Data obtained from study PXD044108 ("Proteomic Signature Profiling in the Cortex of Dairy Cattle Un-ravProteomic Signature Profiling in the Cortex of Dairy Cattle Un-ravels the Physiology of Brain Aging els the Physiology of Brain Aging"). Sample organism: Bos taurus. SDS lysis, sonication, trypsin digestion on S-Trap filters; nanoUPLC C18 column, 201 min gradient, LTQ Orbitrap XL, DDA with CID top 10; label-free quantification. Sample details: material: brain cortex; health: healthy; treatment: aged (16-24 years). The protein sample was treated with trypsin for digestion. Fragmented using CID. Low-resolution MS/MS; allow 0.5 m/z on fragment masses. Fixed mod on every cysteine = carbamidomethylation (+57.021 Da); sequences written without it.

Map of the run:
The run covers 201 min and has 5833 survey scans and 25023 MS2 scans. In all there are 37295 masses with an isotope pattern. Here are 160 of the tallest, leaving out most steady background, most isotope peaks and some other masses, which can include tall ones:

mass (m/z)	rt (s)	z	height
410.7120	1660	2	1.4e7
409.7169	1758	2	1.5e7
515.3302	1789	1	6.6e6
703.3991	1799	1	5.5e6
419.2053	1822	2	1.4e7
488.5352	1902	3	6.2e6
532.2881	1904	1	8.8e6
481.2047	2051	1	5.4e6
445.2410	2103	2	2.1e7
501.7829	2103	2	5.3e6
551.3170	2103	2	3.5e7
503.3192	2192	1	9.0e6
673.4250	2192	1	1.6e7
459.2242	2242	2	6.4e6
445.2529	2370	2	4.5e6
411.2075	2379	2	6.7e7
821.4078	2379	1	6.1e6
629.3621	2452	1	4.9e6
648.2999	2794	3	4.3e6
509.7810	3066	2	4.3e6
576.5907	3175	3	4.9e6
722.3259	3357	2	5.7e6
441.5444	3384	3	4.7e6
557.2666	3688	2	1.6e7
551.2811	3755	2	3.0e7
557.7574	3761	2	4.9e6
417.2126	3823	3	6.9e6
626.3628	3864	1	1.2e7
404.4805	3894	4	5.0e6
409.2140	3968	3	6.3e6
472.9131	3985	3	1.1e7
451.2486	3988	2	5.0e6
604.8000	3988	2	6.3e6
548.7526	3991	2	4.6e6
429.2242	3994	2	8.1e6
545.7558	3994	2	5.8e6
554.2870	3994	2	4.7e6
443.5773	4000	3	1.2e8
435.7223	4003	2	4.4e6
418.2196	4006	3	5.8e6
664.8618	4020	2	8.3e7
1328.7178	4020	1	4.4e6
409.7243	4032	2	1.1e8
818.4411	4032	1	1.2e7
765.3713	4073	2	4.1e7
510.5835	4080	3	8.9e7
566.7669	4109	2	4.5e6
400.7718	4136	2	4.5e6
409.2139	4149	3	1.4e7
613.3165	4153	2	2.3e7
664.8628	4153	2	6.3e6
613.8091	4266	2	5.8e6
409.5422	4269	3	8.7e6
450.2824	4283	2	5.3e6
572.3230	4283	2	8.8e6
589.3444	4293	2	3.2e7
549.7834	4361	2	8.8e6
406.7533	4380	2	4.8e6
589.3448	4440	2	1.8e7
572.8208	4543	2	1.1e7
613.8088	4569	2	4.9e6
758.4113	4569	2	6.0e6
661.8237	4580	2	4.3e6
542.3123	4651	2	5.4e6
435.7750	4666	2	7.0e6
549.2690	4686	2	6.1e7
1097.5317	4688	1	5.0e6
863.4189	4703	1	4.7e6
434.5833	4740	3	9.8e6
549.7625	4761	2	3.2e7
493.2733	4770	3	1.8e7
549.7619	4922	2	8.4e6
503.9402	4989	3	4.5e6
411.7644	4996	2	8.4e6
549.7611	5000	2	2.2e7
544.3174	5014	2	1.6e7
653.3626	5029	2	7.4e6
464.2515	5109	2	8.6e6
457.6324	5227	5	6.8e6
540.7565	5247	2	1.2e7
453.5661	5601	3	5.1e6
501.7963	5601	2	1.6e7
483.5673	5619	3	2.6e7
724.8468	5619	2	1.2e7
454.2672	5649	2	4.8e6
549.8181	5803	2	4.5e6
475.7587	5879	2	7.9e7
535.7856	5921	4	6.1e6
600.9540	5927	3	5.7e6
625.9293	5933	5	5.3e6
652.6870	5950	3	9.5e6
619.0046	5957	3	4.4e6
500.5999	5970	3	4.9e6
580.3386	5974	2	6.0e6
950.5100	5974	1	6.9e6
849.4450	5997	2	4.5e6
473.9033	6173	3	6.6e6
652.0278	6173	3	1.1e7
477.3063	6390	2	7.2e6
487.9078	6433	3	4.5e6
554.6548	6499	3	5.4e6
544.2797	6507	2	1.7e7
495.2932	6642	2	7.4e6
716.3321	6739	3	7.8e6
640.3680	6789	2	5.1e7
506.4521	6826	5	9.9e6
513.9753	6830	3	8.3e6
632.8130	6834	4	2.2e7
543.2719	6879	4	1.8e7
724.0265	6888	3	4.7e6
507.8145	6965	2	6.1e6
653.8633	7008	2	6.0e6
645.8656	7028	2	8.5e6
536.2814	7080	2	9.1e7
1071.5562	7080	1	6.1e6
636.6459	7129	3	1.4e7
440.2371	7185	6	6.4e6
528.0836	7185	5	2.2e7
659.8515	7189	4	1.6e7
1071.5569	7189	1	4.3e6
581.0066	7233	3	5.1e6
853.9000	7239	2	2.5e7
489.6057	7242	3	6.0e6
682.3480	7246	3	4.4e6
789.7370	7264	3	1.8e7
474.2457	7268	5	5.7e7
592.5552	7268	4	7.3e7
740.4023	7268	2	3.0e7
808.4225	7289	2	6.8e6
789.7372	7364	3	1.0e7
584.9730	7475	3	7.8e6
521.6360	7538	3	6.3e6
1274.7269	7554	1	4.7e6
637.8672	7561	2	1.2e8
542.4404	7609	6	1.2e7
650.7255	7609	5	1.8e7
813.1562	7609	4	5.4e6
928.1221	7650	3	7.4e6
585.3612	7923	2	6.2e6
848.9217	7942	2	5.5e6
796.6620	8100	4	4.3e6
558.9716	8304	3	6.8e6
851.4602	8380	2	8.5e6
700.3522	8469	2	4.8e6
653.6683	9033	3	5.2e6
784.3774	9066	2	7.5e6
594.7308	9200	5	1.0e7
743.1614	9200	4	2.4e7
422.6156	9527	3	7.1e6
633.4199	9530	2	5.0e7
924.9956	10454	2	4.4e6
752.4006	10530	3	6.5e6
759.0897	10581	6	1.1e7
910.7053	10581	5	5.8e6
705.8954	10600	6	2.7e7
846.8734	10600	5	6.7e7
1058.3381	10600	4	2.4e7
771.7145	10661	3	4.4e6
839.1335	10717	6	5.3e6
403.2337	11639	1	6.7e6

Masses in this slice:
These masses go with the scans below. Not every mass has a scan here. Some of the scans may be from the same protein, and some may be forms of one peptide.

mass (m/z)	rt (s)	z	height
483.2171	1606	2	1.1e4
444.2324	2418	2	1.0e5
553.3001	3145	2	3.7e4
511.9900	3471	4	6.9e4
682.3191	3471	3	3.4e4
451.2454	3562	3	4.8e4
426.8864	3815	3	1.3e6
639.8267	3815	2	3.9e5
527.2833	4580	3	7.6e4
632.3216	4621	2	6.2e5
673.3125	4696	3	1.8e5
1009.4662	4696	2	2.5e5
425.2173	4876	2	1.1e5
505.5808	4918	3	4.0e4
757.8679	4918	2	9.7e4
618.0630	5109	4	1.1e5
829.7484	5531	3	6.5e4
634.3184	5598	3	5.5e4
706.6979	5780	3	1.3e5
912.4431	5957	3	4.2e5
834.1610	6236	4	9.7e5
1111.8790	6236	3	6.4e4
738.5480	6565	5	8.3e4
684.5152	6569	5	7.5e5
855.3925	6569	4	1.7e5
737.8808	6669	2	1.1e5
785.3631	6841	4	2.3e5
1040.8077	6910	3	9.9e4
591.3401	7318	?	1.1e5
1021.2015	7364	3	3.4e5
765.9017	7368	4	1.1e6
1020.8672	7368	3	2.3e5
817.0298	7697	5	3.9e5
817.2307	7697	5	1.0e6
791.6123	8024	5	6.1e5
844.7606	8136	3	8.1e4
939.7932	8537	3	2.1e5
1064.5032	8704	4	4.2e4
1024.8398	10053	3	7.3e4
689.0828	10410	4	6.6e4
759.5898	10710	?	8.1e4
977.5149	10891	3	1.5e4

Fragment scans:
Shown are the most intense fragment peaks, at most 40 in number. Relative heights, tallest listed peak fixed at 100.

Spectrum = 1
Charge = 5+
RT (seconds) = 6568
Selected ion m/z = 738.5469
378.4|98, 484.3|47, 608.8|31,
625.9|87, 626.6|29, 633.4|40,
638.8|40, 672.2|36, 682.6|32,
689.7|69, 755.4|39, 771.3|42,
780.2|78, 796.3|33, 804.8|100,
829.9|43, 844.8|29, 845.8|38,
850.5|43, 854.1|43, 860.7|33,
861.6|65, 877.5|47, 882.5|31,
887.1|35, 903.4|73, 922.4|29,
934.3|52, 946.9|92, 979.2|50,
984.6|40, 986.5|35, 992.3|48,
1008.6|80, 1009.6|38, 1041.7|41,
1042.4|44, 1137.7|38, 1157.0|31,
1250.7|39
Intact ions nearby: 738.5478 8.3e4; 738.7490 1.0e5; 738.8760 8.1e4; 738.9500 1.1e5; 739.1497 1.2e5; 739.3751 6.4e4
Peak identities: 934.3 is y15(2+), 984.6 is y16(2+) +T, 484.3 is b4, 755.4 is b6 +R[+0.9840]N, 378.4 is b6(2+), 780.2 is b13(2+), 861.6 is b14(2+) +Y, 992.3 is b16(2+) +TC, 1041.7 is b17(2+) +V, 1157.0 is b19(2+) +VM, 844.8 is y14-H2O(2+) or y21(3+)
Putative IDs:
1) LRVDR[+0.9840]NSWQEGDTYTCVVMHEALHNHYTQK (prob. 30%)
2) LRVDRN[+0.9840]SWQEGDTYTCVVMHEALHNHYTQK (prob. 20%)
3) LR[+0.9840]VDRNSWQEGDTYTCVVMHEALHNHYTQK (prob. 10%)
4) LRVDRNSWQ[+0.9840]EGDTYTCVVMHEALHNHYTQK (prob. 10%)
5) none of these (prob. 30%)

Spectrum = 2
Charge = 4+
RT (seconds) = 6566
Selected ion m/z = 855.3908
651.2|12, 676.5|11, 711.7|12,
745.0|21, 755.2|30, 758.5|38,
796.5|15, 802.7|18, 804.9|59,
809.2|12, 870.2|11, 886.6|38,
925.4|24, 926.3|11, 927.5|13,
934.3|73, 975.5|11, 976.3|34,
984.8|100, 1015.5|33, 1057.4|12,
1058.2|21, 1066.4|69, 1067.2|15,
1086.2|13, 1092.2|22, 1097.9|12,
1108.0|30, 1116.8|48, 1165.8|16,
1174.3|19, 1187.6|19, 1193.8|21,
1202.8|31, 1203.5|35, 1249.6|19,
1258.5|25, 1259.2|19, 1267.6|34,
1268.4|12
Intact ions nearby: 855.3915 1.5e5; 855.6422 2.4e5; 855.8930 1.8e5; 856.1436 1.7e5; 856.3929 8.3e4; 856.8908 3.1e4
Peak identities: 676.5 is y5, 927.5 is y7 +HN, 755.2 is y12(2+), 934.3 is y15(2+) +CVV, 984.8 is y16(2+) +T, 1066.4 is y17(2+) +Y, 1116.8 is y18(2+) +T, 745.0 is y18(3+), 1174.3 is y19(2+) +D, 1202.8 is y20(2+) +G, 758.5 is b6, 886.6 is b7 +Q, 1187.6 is b10 +EGD, 1015.5 is b8 or b25(3+)
Putative IDs:
1) VDRNSWQEGDTYTCVVMHEALHNHYTQK (prob. 90%)

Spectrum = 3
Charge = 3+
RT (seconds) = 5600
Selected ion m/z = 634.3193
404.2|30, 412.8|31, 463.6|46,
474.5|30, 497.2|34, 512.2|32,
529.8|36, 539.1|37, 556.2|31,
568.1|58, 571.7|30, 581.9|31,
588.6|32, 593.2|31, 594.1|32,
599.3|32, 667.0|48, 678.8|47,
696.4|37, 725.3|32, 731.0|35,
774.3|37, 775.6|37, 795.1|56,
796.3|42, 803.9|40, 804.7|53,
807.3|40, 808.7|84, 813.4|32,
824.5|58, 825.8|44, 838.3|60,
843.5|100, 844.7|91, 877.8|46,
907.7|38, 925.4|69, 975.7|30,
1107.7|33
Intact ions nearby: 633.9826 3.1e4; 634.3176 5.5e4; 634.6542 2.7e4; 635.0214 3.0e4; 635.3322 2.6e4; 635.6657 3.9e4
Peak identities: 568.1 is y4, 696.4 is y5 +Q, 824.5 is y6 +Q, 925.4 is y7 +T, 463.6 is y7(2+), 404.2 is b3 +FQK, 975.7 is b8, 539.1 is b9(2+) +T, 667.0 is b11(2+) +QQ, 813.4 is y13(2+) or b13(2+)
Putative IDs:
1) FQKEIESLTQQYEEK isolated at M+1 (prob. 99%)

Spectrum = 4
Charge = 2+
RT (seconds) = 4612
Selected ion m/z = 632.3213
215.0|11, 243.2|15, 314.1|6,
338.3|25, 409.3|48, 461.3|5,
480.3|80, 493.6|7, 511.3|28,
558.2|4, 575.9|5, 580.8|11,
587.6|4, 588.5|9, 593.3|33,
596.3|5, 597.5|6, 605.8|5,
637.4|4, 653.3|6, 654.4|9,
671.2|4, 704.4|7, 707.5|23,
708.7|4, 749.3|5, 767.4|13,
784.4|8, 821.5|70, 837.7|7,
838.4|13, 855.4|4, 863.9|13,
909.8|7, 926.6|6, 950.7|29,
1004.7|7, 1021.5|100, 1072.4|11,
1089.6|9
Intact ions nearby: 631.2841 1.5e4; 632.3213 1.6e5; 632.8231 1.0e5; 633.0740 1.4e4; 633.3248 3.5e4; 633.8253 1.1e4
Peak identities: 338.3 is y2 +YR, 409.3 is y3 +A, 480.3 is y4 +A, 593.3 is y5 +L, 707.5 is y6 +N, 821.5 is y7 +N, 950.7 is y8 +E, 1021.5 is y9 +A, 511.3 is y9(2+), 575.9 is y10(2+) +E, 243.2 is b2 +LE, 784.4 is b7, 855.4 is b8 +A, 926.6 is b9 +A, 1089.6 is b10 +Y, 1004.7 is y9-NH3, 653.3 is b6-H2O, 654.4 is b6-NH3, 767.4 is b7-NH3, 838.4 is b8-NH3
Putative IDs:
1) LEAENNLAAYR (prob. 99%)

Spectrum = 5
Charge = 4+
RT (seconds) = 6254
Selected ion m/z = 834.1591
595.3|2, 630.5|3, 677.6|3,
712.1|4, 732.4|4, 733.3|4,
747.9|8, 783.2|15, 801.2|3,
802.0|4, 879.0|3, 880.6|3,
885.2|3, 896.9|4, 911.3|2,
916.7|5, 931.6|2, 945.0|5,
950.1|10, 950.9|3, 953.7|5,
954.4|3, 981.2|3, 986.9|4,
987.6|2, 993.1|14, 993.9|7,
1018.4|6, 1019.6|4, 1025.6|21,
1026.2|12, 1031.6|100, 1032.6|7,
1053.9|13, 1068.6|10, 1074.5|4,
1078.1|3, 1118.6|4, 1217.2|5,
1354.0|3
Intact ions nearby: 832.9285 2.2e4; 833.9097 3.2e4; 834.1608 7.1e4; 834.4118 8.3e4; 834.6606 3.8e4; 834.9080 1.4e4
Peak identities: 747.9 is y13(2+), 783.2 is y14(2+) +A, 896.9 is y16(2+) +NL, 1018.4 is y18(2+) +EN, 1118.6 is y20(2+) +EA, 950.1 is y25(3+), 1031.6 is y27(3+) +DE, 885.2 is b15(2+), 1025.6 is y27-H2O(3+), 1053.9 is y19(2+) or b28(3+), 1068.6 is y28-H2O(3+) or y28-NH3(3+)
Putative IDs:
1) LQDETNQRLEAENNLAAYRQ[+0.9840]EADEATLAR (prob. 65%)
2) LQDETNQRLEAENN[+0.9840]LAAYRQEADEATLAR (prob. 10%)
3) LQDETNQRLEAEN[+0.9840]NLAAYRQEADEATLAR (prob. 5%)
4) none of these (prob. 20%)

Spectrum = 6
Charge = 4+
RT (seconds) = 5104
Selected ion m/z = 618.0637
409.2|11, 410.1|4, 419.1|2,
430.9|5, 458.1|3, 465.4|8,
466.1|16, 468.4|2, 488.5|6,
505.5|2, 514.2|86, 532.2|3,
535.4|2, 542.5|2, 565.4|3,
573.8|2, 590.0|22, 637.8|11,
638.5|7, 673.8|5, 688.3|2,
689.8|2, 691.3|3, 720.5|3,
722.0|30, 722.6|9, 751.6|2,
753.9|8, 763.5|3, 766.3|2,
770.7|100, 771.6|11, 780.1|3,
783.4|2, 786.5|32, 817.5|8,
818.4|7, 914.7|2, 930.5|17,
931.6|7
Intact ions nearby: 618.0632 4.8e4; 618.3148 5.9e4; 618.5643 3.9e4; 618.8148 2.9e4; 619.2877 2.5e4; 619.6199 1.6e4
Peak identities: 419.1 is y3 +EDR, 532.2 is y4 +I, 722.0 is y13(2+), 770.7 is y14(2+) +P, 786.5 is y21(3+), 930.5 is b8, 466.1 is b8(2+), 514.2 is y14(3+) or b9(2+), 637.8 is y11(2+) or b12-H2O(2+), 931.6 is b8 13C
Putative IDs:
1) IPNKFQSDPPAPSDDSIKIEDR (prob. 90%)

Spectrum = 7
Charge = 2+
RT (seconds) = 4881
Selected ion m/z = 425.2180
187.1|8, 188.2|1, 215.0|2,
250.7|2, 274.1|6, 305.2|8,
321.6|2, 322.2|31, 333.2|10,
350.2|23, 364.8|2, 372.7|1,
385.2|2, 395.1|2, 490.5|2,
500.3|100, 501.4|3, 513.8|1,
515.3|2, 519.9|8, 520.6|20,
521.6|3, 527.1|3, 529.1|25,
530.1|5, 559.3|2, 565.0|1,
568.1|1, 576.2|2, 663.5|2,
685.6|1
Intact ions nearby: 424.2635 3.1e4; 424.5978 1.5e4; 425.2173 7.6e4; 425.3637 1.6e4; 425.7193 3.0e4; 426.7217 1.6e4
Peak identities: none
Putative IDs: unassigned

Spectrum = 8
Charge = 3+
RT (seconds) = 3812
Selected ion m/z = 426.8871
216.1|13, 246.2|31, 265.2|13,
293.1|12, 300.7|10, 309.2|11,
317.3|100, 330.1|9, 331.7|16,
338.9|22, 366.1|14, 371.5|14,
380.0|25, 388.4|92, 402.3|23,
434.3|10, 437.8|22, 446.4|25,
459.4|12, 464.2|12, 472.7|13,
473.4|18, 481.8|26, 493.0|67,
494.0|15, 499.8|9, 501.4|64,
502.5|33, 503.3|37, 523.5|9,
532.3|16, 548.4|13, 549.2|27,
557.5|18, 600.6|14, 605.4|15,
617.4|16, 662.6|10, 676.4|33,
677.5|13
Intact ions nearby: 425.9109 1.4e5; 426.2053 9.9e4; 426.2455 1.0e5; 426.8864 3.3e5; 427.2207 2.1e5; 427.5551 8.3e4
Peak identities: 246.2 is y2 +AR, 317.3 is y3 +A, 388.4 is y4 +A, 503.3 is y5 +D, 617.4 is y6 +N, 309.2 is y6(2+), 366.1 is y7(2+) +L, 216.1 is b2 +SK, 434.3 is b4 +FA, 549.2 is b5 +D, 662.6 is b6 +L, 331.7 is b6(2+), 446.4 is b8(2+) +ND, 481.8 is b9(2+) +A, 532.3 is y10(2+) or b5-NH3
Putative IDs:
1) SKFADLNDAAAR (prob. 99%)

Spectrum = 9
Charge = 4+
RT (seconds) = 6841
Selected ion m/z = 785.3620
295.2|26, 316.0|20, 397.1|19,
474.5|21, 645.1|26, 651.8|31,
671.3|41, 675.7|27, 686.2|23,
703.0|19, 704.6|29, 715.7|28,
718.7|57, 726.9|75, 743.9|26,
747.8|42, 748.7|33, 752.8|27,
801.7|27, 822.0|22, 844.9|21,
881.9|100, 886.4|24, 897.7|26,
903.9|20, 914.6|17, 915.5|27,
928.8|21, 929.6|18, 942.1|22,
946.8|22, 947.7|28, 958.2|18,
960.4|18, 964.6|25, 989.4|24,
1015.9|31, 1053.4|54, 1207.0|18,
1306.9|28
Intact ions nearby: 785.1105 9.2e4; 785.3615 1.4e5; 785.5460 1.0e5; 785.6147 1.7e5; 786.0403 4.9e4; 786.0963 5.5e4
Peak identities: 1306.9 is y23(2+), 914.6 is y24(3+) +E, 946.8 is y25(3+) +P, 752.8 is b14(2+), 801.7 is b15(2+) +P, 958.2 is y17-H2O(2+), 743.9 is b14-H2O(2+), 397.1 is b4 or y3, 704.6 is b13(2+) or y12(2+)
Putative IDs:
1) NGQPESEDKYGTTPPQLDADSSYFLYSK isolated at M+1 (prob. 25%)
2) N[+0.9840]GQPESEDKYGTTPPQLDADSSYFLYSK (prob. 15%)
3) none of these (prob. 60%)

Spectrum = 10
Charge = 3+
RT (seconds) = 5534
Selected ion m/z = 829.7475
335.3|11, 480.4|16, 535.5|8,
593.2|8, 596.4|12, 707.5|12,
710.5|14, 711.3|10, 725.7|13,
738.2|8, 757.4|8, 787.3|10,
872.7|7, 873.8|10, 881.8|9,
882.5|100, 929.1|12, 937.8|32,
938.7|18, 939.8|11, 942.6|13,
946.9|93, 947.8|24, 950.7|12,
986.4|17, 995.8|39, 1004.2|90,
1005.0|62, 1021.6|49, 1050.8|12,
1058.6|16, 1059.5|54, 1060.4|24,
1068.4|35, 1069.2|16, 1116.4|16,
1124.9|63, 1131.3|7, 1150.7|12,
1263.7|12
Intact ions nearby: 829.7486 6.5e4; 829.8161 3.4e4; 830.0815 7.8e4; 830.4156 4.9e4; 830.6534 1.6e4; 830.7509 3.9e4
Against scan 4, the neutral mass is about 1223.59 Da heavier. Recurring here: that scan's y4, y6, y8 and y9.
Peak identities: 480.4 is y4, 707.5 is y6 +NL, 950.7 is y8 +EN, 1021.6 is y9 +A, 1150.7 is y10 +E, 1263.7 is y11 +L, 710.5 is y12(2+) +R, 946.9 is y16(2+), 1004.2 is y17(2+) +D, 1068.4 is y18(2+) +Q, 1124.9 is y19(2+) +L, 596.4 is b5, 335.3 is b3-H2O
Putative IDs:
1) [-17.0265]-QKLQDETNQRLEAENNLAAYR (prob. 99%)

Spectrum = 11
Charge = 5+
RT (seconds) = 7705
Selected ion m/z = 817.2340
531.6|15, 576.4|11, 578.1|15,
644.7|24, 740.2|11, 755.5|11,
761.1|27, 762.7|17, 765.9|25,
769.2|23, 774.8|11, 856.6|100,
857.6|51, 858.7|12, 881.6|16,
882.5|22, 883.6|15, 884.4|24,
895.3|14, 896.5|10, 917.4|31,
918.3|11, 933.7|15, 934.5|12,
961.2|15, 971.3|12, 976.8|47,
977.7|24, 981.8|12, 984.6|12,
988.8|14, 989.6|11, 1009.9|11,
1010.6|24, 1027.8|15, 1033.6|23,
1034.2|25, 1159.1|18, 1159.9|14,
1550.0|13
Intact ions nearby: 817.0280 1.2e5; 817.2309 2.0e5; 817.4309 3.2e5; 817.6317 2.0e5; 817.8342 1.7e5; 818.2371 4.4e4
Peak identities: 531.6 is y5, 644.7 is y6 +L, 856.6 is y8 +PD, 984.6 is y9 +K, 578.1 is y11(2+) +VA, 765.9 is y14(2+) +EMD, 761.1 is b12(2+), 881.6 is b14(2+) +QL, 917.4 is b15(2+) +A, 740.2 is b18(3+) +QQQ, 976.8 is b24(3+), 1009.9 is b25(3+) +V, 1033.6 is b26(3+) +A, 857.6 is y8 13C
Putative IDs:
1) KIHEEEVRELQEQLAQQQVHVEMDVAKPDLTAALR isolated at M+1 (prob. 55%)
2) KIHEEEVR[+0.9840]ELQEQLAQQQVHVEMDVAKPDLTAALR (prob. 10%)
3) KIHEEEVRELQEQ[+0.9840]LAQQQVHVEMDVAKPDLTAALR (prob. 5%)
4) KIHEEEVRELQEQLAQ[+0.9840]QQVHVEMDVAKPDLTAALR (prob. 5%)
5) none of these (prob. 25%)

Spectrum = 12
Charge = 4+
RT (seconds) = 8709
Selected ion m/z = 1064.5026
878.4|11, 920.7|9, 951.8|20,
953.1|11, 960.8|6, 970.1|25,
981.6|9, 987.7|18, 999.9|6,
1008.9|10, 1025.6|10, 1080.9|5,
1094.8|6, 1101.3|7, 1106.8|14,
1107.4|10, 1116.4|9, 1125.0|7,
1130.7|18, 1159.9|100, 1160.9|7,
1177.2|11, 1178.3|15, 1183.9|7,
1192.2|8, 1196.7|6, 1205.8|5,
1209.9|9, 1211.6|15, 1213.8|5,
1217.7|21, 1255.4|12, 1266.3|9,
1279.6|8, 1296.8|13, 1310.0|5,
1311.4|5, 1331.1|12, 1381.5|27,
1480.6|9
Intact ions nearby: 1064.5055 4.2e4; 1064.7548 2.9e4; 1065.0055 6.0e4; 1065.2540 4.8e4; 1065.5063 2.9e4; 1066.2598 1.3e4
Peak identities: 878.4 is y15(2+), 1116.4 is y19(2+), 1159.9 is y20(2+) +S, 1266.3 is y22(2+) +NV, 1331.1 is y23(2+) +E, 1381.5 is y24(2+) +T, 1480.6 is y26(2+) +PT, 1025.6 is y27(3+) +N, 1106.8 is y29(3+) +PF, 1183.9 is y31(3+) +CA, 1177.2 is b23(2+), 1279.6 is b13-NH3, 1255.4 is b35(3+) or y33(3+)
Putative IDs:
1) GGSGAYITCAPFNPTTENVSTNIFPLLEDHTSENKTDEK (prob. 90%)

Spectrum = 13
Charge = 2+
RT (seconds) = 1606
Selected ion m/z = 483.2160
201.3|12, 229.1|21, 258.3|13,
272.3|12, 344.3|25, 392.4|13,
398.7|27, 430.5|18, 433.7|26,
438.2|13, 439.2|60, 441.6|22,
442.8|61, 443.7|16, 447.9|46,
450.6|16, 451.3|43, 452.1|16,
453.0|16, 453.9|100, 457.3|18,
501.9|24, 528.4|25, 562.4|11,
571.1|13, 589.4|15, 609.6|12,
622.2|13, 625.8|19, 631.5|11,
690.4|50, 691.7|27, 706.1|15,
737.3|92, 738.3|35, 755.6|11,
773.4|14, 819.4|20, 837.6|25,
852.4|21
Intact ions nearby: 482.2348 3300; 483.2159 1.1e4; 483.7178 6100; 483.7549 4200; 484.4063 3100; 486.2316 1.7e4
Peak identities: 622.2 is y5, 737.3 is y6 +D, 852.4 is y7 +D, 229.1 is b2 +LD, 344.3 is b3 +D, 819.4 is b7, 258.3 is y2-NH3, 201.3 is a2, 738.3 is y6 13C
Putative IDs:
1) LDDEM[+15.9949]AQK (prob. 98%)

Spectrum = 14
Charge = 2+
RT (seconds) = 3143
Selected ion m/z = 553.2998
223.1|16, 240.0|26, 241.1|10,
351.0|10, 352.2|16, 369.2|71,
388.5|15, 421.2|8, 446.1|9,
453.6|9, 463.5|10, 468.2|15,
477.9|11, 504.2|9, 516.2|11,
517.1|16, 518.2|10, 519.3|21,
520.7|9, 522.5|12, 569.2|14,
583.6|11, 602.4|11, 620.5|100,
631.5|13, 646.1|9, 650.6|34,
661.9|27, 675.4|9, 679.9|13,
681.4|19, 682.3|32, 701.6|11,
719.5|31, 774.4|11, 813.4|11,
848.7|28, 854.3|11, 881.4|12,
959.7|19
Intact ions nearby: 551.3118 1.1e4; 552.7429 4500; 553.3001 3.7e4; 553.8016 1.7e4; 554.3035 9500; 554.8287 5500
Peak identities: 388.5 is y3 +LKK, 519.3 is y4 +M, 620.5 is y5 +T, 719.5 is y6 +V, 848.7 is y7 +E, 959.7 is b8, 602.4 is y5-H2O, 369.2 is b3-H2O, 468.2 is b4-H2O, 813.4 is b7-H2O
Putative IDs:
1) EQEVTMLKK (prob. 98%)

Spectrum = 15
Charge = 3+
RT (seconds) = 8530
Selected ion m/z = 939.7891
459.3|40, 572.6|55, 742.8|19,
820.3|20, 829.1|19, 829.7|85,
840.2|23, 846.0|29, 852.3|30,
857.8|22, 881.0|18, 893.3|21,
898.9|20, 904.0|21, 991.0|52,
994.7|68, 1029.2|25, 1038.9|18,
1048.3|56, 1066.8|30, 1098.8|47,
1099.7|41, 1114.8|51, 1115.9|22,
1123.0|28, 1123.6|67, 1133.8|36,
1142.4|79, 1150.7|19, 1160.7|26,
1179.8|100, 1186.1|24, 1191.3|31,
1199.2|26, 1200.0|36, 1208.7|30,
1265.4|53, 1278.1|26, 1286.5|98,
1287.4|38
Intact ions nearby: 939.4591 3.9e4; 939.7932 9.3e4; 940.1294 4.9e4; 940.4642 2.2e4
Peak identities: 459.3 is y4, 572.6 is y5 +I, 742.8 is y7 +GI, 829.7 is y8 +S, 829.1 is y15(2+), 1160.7 is b10, 881.0 is b15(2+), 994.7 is b17(2+) +QV, 1066.8 is b19(2+) +SG, 1179.8 is b21(2+) +II, 1265.4 is b23(2+) +GN, 820.3 is y15-H2O(2+), 1029.2 is b18-H2O(2+), 1199.2 is b22-H2O(2+), 1186.1 is y11 or y21-NH3(2+)
Putative IDs:
1) VTNDARENEMDENLEQVSGIIGNLR isolated at M+1 (prob. 55%)
2) VTNDARENEMDEN[+0.9840]LEQVSGIIGNLR (prob. 10%)
3) VTNDAR[+0.9840]ENEMDENLEQVSGIIGNLR (prob. 5%)
4) VTN[+0.9840]DARENEMDENLEQVSGIIGNLR (prob. 5%)
5) none of these (prob. 25%)

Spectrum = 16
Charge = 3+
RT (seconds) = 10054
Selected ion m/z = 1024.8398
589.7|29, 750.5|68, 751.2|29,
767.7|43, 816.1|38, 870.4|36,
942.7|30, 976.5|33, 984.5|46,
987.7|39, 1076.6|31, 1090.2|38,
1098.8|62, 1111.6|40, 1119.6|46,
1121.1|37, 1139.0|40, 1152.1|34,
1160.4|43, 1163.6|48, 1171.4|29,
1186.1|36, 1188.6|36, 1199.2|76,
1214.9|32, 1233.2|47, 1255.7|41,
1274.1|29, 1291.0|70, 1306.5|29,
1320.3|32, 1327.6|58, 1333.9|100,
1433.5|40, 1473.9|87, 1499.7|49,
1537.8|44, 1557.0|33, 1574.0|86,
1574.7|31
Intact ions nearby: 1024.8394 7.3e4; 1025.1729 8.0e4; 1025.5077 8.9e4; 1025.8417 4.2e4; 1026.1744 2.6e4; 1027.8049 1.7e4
Peak identities: 976.5 is y9, 1499.7 is y14, 750.5 is y14(2+), 816.1 is y15(2+) +M, 984.5 is y18(2+) +SSY, 1199.2 is y22(2+), 1255.7 is y23(2+) +L, 1306.5 is y24(2+) +T, 1098.8 is b21(2+), 1233.2 is b23-H2O(2+)
Putative IDs:
1) SSSTVTLGCLVSSYMPEPVTVTWN[+0.9840]SGALK (prob. 70%)
2) none of these (prob. 30%)

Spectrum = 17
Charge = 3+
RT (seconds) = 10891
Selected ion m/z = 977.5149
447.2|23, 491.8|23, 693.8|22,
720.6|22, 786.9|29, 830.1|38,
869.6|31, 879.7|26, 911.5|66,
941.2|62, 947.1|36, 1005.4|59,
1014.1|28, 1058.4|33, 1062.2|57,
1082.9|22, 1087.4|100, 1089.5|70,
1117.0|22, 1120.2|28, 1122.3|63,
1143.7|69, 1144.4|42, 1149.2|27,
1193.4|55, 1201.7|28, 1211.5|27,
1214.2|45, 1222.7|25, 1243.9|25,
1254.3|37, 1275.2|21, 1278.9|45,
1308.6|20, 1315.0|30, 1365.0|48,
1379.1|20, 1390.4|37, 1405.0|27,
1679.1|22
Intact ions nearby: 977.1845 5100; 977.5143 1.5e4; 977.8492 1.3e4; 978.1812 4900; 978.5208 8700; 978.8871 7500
Peak identities: 1143.7 is y22(2+), 1193.4 is y23(2+) +V, 1243.9 is y24(2+) +T, 1365.0 is y26(2+) +DQ, 1089.5 is b10, 830.1 is b17(2+), 1254.3 is b25(2+), 1087.4 is y9 or y21(2+)
Putative IDs:
1) LSDQTVLFQGAGEAALGIAHLIVMAM[+15.9949]EK isolated at M+1 (prob. 40%)
2) LSDQTVLFQGAGEAALGIAHLIVM[+15.9949]AMEK isolated at M+1 (prob. 25%)
3) none of these (prob. 35%)

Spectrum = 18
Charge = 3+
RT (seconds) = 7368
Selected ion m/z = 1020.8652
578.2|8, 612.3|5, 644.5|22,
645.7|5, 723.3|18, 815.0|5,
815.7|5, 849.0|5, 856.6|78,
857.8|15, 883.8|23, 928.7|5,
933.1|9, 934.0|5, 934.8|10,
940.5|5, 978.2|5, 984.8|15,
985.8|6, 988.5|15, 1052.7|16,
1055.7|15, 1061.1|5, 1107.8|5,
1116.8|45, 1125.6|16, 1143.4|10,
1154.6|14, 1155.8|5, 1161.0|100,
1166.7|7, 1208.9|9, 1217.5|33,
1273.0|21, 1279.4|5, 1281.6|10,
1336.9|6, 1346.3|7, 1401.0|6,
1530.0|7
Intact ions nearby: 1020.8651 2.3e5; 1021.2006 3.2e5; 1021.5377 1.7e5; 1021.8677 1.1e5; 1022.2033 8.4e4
Peak identities: 644.5 is y6, 856.6 is y8 +PD, 984.8 is y9 +K, 1055.7 is y10 +A, 1154.6 is y11 +V, 578.2 is y11(2+), 1530.0 is y14 +EMD, 815.0 is y15(2+) +V, 883.8 is y16(2+) +H, 933.1 is y17(2+) +V, 1061.1 is y19(2+) +QQ, 1125.6 is y20(2+) +Q, 1161.0 is y21(2+) +A, 1217.5 is y22(2+) +L, 1281.6 is y23(2+) +Q, 978.2 is y26(3+) +LQE, 940.5 is b8, 1336.9 is y24-H2O(2+), 723.3 is b6-H2O, 988.5 is y18-H2O(2+) or y18-NH3(2+), 857.8 is y8 13C, 985.8 is y9 13C
Putative IDs:
1) ELQEQLAQQQVHVEMDVAKPDLTAALR (prob. 99%)

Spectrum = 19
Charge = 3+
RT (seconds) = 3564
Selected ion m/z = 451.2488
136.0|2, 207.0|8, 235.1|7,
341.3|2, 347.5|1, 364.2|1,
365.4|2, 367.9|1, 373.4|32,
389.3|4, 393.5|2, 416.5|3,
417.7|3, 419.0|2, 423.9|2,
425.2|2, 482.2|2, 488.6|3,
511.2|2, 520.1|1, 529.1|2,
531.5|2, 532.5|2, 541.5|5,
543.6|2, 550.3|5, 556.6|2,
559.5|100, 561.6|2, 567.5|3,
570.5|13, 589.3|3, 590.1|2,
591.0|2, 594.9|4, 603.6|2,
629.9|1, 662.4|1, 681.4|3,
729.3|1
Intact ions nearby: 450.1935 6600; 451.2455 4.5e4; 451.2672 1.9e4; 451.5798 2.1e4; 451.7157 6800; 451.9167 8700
Peak identities: 488.6 is y4, 559.5 is y10(2+), 594.9 is y11(2+) +A, 235.1 is b2 +YA, 423.9 is b8-H2O(2+), 373.4 is y10(3+) or b7-H2O(2+)
Putative IDs:
1) YAPDKTSTVLTR (prob. 75%)
2) none of these (prob. 25%)

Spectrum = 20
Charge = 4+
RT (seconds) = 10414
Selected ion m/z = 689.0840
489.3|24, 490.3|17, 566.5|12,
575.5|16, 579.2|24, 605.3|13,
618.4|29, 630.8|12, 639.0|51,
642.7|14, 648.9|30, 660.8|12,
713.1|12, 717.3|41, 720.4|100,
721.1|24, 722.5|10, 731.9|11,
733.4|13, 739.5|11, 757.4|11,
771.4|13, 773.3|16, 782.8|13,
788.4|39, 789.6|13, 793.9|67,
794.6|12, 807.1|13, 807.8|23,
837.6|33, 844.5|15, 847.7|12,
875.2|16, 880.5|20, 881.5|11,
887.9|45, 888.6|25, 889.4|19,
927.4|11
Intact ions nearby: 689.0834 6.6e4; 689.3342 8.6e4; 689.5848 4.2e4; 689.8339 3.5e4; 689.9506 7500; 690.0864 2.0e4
Peak identities: 489.3 is y3 +WQR, 618.4 is y4 +E, 717.3 is y5 +V, 788.4 is y6 +A, 639.0 is y10(2+), 720.4 is y11(2+) +Y, 793.9 is y12(2+) +F, 837.6 is y13(2+) +S, 887.9 is y14(2+) +T, 880.5 is b8, 739.5 is b13(2+), 771.4 is y6-NH3, 648.9 is b12-H2O(2+), 881.5 is b8 13C
Putative IDs:
1) STVSLTCMVTSFYPDYIAVEWQR (prob. 90%)

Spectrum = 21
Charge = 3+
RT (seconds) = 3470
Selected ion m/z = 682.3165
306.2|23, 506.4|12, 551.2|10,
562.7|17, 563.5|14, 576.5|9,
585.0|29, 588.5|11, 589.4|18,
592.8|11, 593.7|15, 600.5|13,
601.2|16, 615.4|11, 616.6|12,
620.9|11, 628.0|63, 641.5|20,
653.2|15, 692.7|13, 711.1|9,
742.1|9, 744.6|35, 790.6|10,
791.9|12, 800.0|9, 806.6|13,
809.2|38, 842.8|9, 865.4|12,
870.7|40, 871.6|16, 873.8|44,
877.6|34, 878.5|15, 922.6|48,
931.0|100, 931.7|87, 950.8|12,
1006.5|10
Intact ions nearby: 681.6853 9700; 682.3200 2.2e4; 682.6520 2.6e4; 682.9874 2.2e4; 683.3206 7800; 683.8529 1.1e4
Peak identities: 306.2 is y2 +MR, 563.5 is y4 +QE, 790.6 is y6 +QV, 877.6 is y7 +S, 1006.5 is y8 +E, 744.6 is y12(2+), 809.2 is y13(2+) +E, 873.8 is y14(2+) +E, 931.0 is y15(2+) +D, 585.0 is b10(2+), 692.7 is b12(2+) +SQ, 742.1 is b13(2+) +V, 870.7 is b15(2+) +QE, 878.5 is y7 13C
Putative IDs:
1) ALDEETRSHESQVQEMR (prob. 99%)

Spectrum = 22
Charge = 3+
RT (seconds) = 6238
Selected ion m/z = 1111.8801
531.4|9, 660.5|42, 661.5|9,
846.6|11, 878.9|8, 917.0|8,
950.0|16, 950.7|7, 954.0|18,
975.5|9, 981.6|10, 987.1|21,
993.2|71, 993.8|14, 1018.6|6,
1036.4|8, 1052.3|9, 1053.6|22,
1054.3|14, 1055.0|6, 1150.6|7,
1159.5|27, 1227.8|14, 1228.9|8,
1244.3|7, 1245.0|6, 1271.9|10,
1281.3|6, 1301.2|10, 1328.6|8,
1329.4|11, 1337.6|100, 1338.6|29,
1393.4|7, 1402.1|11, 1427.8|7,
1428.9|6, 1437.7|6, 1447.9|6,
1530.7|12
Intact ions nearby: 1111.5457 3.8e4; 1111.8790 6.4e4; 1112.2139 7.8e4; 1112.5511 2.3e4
Peak identities: 531.4 is y5, 660.5 is y6 +E, 846.6 is y8 +AD, 975.5 is y9 +E, 954.0 is y17(2+), 1018.6 is y18(2+) +E, 878.9 is y23(3+), 1227.8 is b10, 1427.8 is b12 +AE, 1337.6 is b23(2+), 1402.1 is b24(2+) +E, 1437.7 is b25(2+) +A, 1244.3 is y22-H2O(2+), 1393.4 is b24-H2O(2+), 1054.3 is y19(2+) or b28(3+), 661.5 is y6 13C, 1228.9 is b10 13C, 1428.9 is b12 13C
Putative IDs:
1) LQDETNQRLEAENNLAAYRQ[+0.9840]EADEATLAR (prob. 40%)
2) LQDETNQRLEAENN[+0.9840]LAAYRQEADEATLAR (prob. 20%)
3) LQDETNQRLEAEN[+0.9840]NLAAYRQEADEATLAR (prob. 20%)
4) none of these (prob. 20%)

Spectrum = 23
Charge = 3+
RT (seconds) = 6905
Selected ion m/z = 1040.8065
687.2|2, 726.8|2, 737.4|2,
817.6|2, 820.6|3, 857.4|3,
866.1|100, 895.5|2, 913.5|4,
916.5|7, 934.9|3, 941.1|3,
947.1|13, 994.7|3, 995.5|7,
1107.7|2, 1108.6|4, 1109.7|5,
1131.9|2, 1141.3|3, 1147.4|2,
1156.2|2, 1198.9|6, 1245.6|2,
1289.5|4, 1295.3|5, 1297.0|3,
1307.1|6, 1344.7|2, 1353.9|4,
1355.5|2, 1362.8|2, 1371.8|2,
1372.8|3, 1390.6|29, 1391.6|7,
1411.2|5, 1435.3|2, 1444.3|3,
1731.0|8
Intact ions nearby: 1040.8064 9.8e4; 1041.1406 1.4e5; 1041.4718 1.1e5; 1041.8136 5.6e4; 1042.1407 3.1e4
Peak identities: 820.6 is y6, 994.7 is y8 +SS, 1109.7 is y9 +D, 817.6 is y14(2+), 1731.0 is y15 +P, 866.1 is y15(2+), 916.5 is y16(2+) +T, 995.5 is y18(2+) +GT, 1141.3 is y20(2+) +KY, 1198.9 is y21(2+) +D, 1307.1 is y23(2+) +SE, 947.1 is y25(3+) +PE, 1289.5 is b12, 1390.6 is b13 +T, 913.5 is b17(2+), 1444.3 is b26(2+), 1372.8 is b13-H2O, 1353.9 is b25-H2O(2+), 1435.3 is b26-H2O(2+), 1391.6 is b13 13C
Putative IDs:
1) N[-17.0265]GQPESEDKYGTTPPQLDADSSYFLYSK (prob. 40%)
2) NGQ[-17.0265]PESEDKYGTTPPQLDADSSYFLYSK (prob. 5%)
3) none of these (prob. 55%)

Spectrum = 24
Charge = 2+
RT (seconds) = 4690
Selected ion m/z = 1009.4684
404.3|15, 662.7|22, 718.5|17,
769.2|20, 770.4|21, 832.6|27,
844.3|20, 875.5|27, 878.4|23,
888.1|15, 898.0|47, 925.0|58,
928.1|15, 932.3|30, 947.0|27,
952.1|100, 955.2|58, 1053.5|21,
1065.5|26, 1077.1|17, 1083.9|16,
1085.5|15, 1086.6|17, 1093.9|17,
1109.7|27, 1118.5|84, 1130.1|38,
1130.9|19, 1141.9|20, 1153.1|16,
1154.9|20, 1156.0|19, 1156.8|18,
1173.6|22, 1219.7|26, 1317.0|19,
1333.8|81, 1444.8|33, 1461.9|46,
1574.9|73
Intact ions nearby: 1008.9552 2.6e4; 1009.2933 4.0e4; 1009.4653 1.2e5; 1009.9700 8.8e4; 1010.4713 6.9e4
Peak identities: 404.3 is y3 +WAK, 718.5 is y6 +NEA, 832.6 is y7 +N, 1118.5 is y10 +DGN, 1219.7 is y11 +T, 1333.8 is y12 +N, 1461.9 is y13 +Q, 1574.9 is y14 +I, 888.1 is y16(2+) +TV, 952.1 is y17(2+) +Q, 1444.8 is y13-NH3
Putative IDs:
1) DQTVIQNTDGNNNEAWAK (prob. 99%)

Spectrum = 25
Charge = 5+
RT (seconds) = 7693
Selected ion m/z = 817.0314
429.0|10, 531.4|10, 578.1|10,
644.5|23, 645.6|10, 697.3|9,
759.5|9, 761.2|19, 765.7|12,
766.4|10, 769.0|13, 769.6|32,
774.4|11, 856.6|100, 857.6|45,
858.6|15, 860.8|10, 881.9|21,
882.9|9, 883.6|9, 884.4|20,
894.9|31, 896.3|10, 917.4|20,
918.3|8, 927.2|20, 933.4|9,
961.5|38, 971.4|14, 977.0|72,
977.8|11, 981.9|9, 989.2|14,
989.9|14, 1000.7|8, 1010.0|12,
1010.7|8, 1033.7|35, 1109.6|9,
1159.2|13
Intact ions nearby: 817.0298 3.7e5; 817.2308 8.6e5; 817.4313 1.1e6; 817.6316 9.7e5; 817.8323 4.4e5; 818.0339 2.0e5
Compared with scan 18, this peptide measures about 1020.55 Da heavier. Shared peaks include scan 18's y6, y8, y11(2+), y16(2+) and y17(2+).
Peak identities: 531.4 is y5, 644.5 is y6 +L, 759.5 is y7 +D, 856.6 is y8 +P, 429.0 is y8(2+), 578.1 is y11(2+) +VAK, 883.6 is y16(2+), 933.4 is y17(2+) +V, 766.4 is b6, 761.2 is b12(2+), 697.3 is b17(3+), 894.9 is b22(3+), 645.6 is y6 13C, 857.6 is y8 13C
Putative IDs:
1) KIHEEEVRELQEQLAQQQVHVEMDVAKPDLTAALR (prob. 90%)

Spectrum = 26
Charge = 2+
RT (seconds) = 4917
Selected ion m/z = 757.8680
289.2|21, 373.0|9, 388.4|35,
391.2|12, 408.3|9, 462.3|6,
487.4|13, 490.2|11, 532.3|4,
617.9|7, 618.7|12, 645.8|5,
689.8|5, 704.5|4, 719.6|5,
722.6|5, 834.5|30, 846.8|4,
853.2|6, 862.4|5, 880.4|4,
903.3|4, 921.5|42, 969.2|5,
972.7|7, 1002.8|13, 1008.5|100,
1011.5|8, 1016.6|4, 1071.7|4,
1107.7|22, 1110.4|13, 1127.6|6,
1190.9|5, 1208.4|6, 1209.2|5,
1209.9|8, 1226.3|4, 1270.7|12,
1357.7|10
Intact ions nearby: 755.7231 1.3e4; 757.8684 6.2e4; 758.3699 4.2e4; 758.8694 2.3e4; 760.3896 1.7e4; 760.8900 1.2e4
Peak identities: 289.2 is y3 +GGR, 388.4 is y4 +V, 487.4 is y5 +V, 834.5 is y8 +SEM, 921.5 is y9 +S, 1008.5 is y10 +S, 1107.7 is y11 +V, 1270.7 is y12 +Y, 1357.7 is y13 +S, 408.3 is b3 +R[+0.9840]SY, 1127.6 is b10, 391.2 is b3-NH3, 490.2 is b4-NH3, 880.4 is b8-NH3, 1011.5 is b9-NH3, 1110.4 is b10-NH3
Putative IDs:
1) R[+0.9840]SYVSSSEMVVGGR (prob. 90%)

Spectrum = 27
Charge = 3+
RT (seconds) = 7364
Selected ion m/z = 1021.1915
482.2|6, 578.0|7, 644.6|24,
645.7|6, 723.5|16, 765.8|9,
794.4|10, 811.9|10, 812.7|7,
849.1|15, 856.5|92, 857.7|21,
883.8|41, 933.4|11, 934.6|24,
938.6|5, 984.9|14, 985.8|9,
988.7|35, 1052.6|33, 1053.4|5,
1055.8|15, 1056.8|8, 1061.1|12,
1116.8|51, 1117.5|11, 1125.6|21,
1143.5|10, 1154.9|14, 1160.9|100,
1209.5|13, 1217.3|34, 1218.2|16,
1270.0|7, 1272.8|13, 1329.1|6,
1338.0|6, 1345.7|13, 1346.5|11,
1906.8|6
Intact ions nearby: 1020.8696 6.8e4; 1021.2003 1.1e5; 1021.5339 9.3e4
Peak identities: 644.6 is y6, 856.5 is y8 +PD, 984.9 is y9 +K, 1055.8 is y10 +A, 1154.9 is y11 +V, 578.0 is y11(2+), 1270.0 is y12 +D, 765.8 is y14(2+) +EM, 883.8 is y16(2+) +HV, 933.4 is y17(2+) +V, 1061.1 is y19(2+) +QQ, 1125.6 is y20(2+) +Q[+0.9840], 1160.9 is y21(2+) +A, 1217.3 is y22(2+) +L, 1116.8 is y20-H2O(2+), 1272.8 is y23-H2O(2+), 849.1 is y23-H2O(3+), 482.2 is b4-H2O, 723.5 is b6-H2O, 794.4 is b7-H2O, 1143.5 is b20-H2O(2+), 645.7 is y6 13C, 857.7 is y8 13C, 985.8 is y9 13C, 1056.8 is y10 13C
Putative IDs:
1) ELQEQLAQ[+0.9840]QQVHVEMDVAKPDLTAALR (prob. 45%)
2) ELQEQLAQQQVHVEMDVAKPDLTAALR isolated at M+1 (prob. 20%)
3) ELQEQLAQQ[+0.9840]QVHVEMDVAKPDLTAALR (prob. 15%)
4) ELQEQLAQQQ[+0.9840]VHVEMDVAKPDLTAALR (prob. 10%)

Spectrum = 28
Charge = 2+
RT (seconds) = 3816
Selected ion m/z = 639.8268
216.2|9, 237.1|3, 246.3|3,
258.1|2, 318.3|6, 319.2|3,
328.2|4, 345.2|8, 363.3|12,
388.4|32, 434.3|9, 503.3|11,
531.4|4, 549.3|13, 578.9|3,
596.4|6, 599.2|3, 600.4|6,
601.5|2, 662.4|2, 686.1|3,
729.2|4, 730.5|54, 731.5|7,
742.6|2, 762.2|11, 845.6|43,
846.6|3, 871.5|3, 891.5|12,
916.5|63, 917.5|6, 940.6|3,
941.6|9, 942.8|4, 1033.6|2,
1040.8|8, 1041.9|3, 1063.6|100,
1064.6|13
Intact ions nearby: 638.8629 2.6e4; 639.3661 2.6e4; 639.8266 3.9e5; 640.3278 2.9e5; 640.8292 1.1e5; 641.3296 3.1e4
Same neutral mass as scan 8, at another charge and at about the same time. Shared peaks include scan 8's b2, b4, b5, b6, y2, y4 and y5.
Peak identities: 246.3 is y2 +AR, 388.4 is y4 +AA, 503.3 is y5 +D, 730.5 is y7 +LN, 845.6 is y8 +D, 916.5 is y9 +A, 1063.6 is y10 +F, 596.4 is y11(2+) +K, 216.2 is b2 +SK, 363.3 is b3 +F, 434.3 is b4 +A, 549.3 is b5 +D, 662.4 is b6 +L, 891.5 is b8 +ND, 1033.6 is b10 +AA, 600.4 is y6-NH3, 345.2 is b3-H2O, 531.4 is b5-H2O, 601.5 is y6-NH3 13C, 731.5 is y7 13C, 846.6 is y8 13C, 917.5 is y9 13C, 1064.6 is y10 13C
Putative IDs:
1) SKFADLNDAAAR (prob. 99%)

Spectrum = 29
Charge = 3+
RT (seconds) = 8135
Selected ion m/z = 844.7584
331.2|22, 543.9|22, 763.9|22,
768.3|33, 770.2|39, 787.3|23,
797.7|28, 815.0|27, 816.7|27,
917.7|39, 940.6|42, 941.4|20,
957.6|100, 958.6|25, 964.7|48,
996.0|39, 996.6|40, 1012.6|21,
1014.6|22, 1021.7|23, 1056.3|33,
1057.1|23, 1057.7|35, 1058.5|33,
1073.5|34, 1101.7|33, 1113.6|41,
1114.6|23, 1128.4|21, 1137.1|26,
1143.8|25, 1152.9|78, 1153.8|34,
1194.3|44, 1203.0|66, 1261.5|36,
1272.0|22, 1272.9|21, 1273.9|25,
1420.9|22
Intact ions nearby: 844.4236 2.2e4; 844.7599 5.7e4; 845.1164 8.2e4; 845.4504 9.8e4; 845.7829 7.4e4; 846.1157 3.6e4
Peak identities: 331.2 is y3 +ALK, 797.7 is y7, 957.6 is y8 +C, 996.0 is y18(2+), 1152.9 is y21(2+) +NAE, 1203.0 is y22(2+) +V, 1014.6 is b10, 1113.6 is b11 +V, 1101.7 is b20(2+), 1137.1 is b21(2+) +A, 1128.4 is b21-H2O(2+), 958.6 is y8 13C, 1114.6 is b11 13C
Putative IDs:
1) KVNAEGSVDNVFSQ[+0.9840]VCTHLDALK (prob. 50%)
2) KVNAEGSVDN[+0.9840]VFSQVCTHLDALK (prob. 25%)
3) KVN[+0.9840]AEGSVDNVFSQVCTHLDALK (prob. 10%)
4) none of these (prob. 15%)

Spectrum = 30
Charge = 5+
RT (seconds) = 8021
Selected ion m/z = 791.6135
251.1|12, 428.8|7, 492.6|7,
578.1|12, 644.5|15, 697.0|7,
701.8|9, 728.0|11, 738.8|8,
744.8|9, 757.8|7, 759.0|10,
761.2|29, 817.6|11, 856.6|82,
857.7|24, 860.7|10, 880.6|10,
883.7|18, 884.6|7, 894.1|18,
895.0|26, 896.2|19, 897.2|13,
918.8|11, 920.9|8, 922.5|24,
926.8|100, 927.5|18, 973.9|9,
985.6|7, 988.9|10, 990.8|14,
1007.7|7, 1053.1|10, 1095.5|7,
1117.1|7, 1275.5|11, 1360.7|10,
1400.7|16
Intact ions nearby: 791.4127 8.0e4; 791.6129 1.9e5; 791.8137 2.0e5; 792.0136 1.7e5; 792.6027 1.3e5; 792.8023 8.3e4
Peak identities: 644.5 is y6, 856.6 is y8 +PD, 428.8 is y8(2+), 578.1 is y11(2+) +VAK, 1400.7 is y13 +MD, 883.7 is y16(2+) +HVE, 251.1 is b2 +IH, 761.2 is b12(2+), 817.6 is b13(2+) +L, 990.8 is b25(3+), 857.7 is y8 13C
Putative IDs:
1) IHEEEVRELQEQLAQQQVHVEMDVAKPDLTAALR isolated at M+1 (prob. 80%)
2) none of these (prob. 20%)

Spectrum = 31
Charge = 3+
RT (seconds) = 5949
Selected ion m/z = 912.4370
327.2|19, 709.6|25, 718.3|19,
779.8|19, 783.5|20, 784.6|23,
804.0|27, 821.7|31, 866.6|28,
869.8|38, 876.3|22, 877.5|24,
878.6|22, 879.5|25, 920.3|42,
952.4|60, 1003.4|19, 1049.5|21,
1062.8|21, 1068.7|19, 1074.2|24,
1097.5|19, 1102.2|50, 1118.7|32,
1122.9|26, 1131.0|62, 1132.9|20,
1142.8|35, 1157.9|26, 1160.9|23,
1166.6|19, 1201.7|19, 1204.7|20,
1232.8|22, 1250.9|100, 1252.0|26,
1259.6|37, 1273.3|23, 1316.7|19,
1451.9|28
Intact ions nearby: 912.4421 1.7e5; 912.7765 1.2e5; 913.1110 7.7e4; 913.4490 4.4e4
Peak identities: 718.3 is y6, 1003.4 is y9 +GNN, 1118.7 is y10 +D, 1074.2 is y19(2+), 1232.8 is y22(2+) +AFV, 1160.9 is b11, 1131.0 is b21(2+), 1166.6 is b22(2+) +A, 1259.6 is b23(2+) +W, 1201.7 is y11-H2O, 1316.7 is y12-H2O, 879.5 is y16-H2O(2+), 1273.3 is y23-H2O(2+), 1142.8 is b11-H2O, 1157.9 is b22-H2O(2+), 1250.9 is b23-H2O(2+), 952.4 is y17(2+) or b18(2+)
Putative IDs:
1) GDVAFVKDQTVIQN[+0.9840]TDGNNNEAWAK (prob. 45%)
2) GDVAFVKDQTVIQ[+0.9840]NTDGNNNEAWAK (prob. 30%)
3) none of these (prob. 25%)

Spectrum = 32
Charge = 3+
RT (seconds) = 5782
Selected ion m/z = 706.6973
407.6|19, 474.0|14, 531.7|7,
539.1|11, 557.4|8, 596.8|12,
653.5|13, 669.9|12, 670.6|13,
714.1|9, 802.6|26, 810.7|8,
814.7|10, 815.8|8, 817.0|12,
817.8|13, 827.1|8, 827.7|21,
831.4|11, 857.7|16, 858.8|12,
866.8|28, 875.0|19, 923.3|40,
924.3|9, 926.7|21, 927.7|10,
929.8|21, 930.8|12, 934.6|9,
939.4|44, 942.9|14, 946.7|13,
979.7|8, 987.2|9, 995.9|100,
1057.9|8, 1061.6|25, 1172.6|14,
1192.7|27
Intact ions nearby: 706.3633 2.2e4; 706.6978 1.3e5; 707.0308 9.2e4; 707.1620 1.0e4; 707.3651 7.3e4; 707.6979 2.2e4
Peak identities: 831.4 is y7, 946.7 is y8 +D, 474.0 is y8(2+), 1061.6 is y9 +D, 531.7 is y9(2+), 1192.7 is y10 +M, 596.8 is y10(2+), 817.0 is y14(2+), 939.4 is y16(2+) +ED, 995.9 is y17(2+) +L, 827.7 is b7, 926.7 is b8 +V, 1057.9 is b9 +M, 1172.6 is b10 +D, 810.7 is b7-NH3, 927.7 is b8 13C
Putative IDs:
1) KLEDDILVMDDQNNKLSK (prob. 99%)

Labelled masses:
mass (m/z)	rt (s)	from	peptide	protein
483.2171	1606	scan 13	LDDEM[+15.9949]AQK	MYH11
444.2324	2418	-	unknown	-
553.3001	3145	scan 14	EQEVTMLKK	MYH11
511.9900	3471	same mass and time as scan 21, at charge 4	ALDEETRSHESQVQEMR	MYH11
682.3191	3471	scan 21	ALDEETRSHESQVQEMR	MYH11
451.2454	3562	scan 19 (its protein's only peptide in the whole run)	YAPDKTSTVLTR (uncertain)	PDLIM7, if the peptide is right (rests on one peptide)
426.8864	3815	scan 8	SKFADLNDAAAR	GFAP
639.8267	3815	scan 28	SKFADLNDAAAR	GFAP
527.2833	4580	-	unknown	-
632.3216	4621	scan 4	LEAENNLAAYR	GFAP
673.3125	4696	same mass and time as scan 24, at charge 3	DQTVIQNTDGNNNEAWAK	TF
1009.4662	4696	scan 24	DQTVIQNTDGNNNEAWAK	TF
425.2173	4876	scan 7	unknown	-
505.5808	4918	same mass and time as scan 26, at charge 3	R[+0.9840]SYVSSSEMVVGGR	GFAP
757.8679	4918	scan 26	R[+0.9840]SYVSSSEMVVGGR	GFAP
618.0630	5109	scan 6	IPNKFQSDPPAPSDDSIKIEDR	HEBP1
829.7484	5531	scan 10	[-17.0265]-QKLQDETNQRLEAENNLAAYR	GFAP
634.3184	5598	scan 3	FQKEIESLTQQYEEK isolated at M+1	MYH11
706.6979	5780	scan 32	KLEDDILVMDDQNNKLSK	MYH11
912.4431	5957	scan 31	GDVAFVKDQTVIQN[+0.9840]TDGNNNEAWAK (only a guess)	TF, if the peptide is right
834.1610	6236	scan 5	LQDETNQRLEAENNLAAYRQ[+0.9840]EADEATLAR (uncertain)	GFAP, if the peptide is right
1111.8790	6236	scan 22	LQDETNQRLEAENNLAAYRQ[+0.9840]EADEATLAR (only a guess)	GFAP, if the peptide is right
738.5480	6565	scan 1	LRVDR[+0.9840]NSWQEGDTYTCVVMHEALHNHYTQK (only a guess)	Ig-like domain-containing protein (A0A3Q1M3L6), if the peptide is right
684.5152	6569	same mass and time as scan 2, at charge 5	VDRNSWQEGDTYTCVVMHEALHNHYTQK	Ig-like domain-containing protein (A0A3Q1M3L6)
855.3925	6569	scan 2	VDRNSWQEGDTYTCVVMHEALHNHYTQK	Ig-like domain-containing protein (A0A3Q1M3L6)
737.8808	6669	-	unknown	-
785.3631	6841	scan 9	NGQPESEDKYGTTPPQLDADSSYFLYSK isolated at M+1 (only a guess)	Ig-like domain-containing protein (A0A3Q1M3L6), if the peptide is right
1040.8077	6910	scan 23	N[-17.0265]GQPESEDKYGTTPPQLDADSSYFLYSK (only a guess)	Ig-like domain-containing protein (A0A3Q1M3L6), if the peptide is right
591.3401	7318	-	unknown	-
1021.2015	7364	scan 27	ELQEQLAQ[+0.9840]QQVHVEMDVAKPDLTAALR (modification uncertain)	GFAP
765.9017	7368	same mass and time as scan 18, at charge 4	ELQEQLAQQQVHVEMDVAKPDLTAALR	GFAP
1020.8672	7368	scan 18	ELQEQLAQQQVHVEMDVAKPDLTAALR	GFAP
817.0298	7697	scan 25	KIHEEEVRELQEQLAQQQVHVEMDVAKPDLTAALR	GFAP
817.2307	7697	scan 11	KIHEEEVRELQEQLAQQQVHVEMDVAKPDLTAALR isolated at M+1 (uncertain)	GFAP, if the peptide is right
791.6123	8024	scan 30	IHEEEVRELQEQLAQQQVHVEMDVAKPDLTAALR isolated at M+1 (uncertain)	GFAP, if the peptide is right
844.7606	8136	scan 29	KVNAEGSVDNVFSQ[+0.9840]VCTHLDALK (site uncertain)	AK1
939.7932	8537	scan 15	VTNDARENEMDENLEQVSGIIGNLR isolated at M+1 (uncertain)	SNAP25, if the peptide is right
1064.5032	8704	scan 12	GGSGAYITCAPFNPTTENVSTNIFPLLEDHTSENKTDEK	RTN4
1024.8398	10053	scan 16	SSSTVTLGCLVSSYMPEPVTVTWN[+0.9840]SGALK (uncertain)	Ig-like domain-containing protein (A0A3Q1M3L6), if the peptide is right
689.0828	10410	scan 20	STVSLTCMVTSFYPDYIAVEWQR	Ig-like domain-containing protein (A0A3Q1M3L6)
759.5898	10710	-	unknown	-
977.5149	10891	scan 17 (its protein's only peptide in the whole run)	LSDQTVLFQGAGEAALGIAHLIVMAM[+15.9949]EK isolated at M+1 (only a guess)	ME1, if the peptide is right (rests on one peptide)

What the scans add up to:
- Scans 2 and 20: 2 peptides of Ig-like domain-containing protein (A0A3Q1M3L6). These scans cover residues 267-289 and 320-347 of its 425 residues. Scans 1, 9, 16 and 23 may belong here too.
- Scans 3, 13, 14, 21 and 32: 5 peptides of Myosin-11 (MYH11, A0A3Q1LWN6). These scans cover residues 989-1006, 1106-1113, 1180-1205 and 1404-1418 of its 1979 residues.
- Scans 4, 8, 10, 18, 25, 26, 27 and 28: 6 peptides of Glial fibrillary acidic protein (GFAP, Q28115). These scans cover residues 12-25, 149-169, 198-232 and 255-266 of its 428 residues. Scans 5, 11, 22 and 30 may belong here too.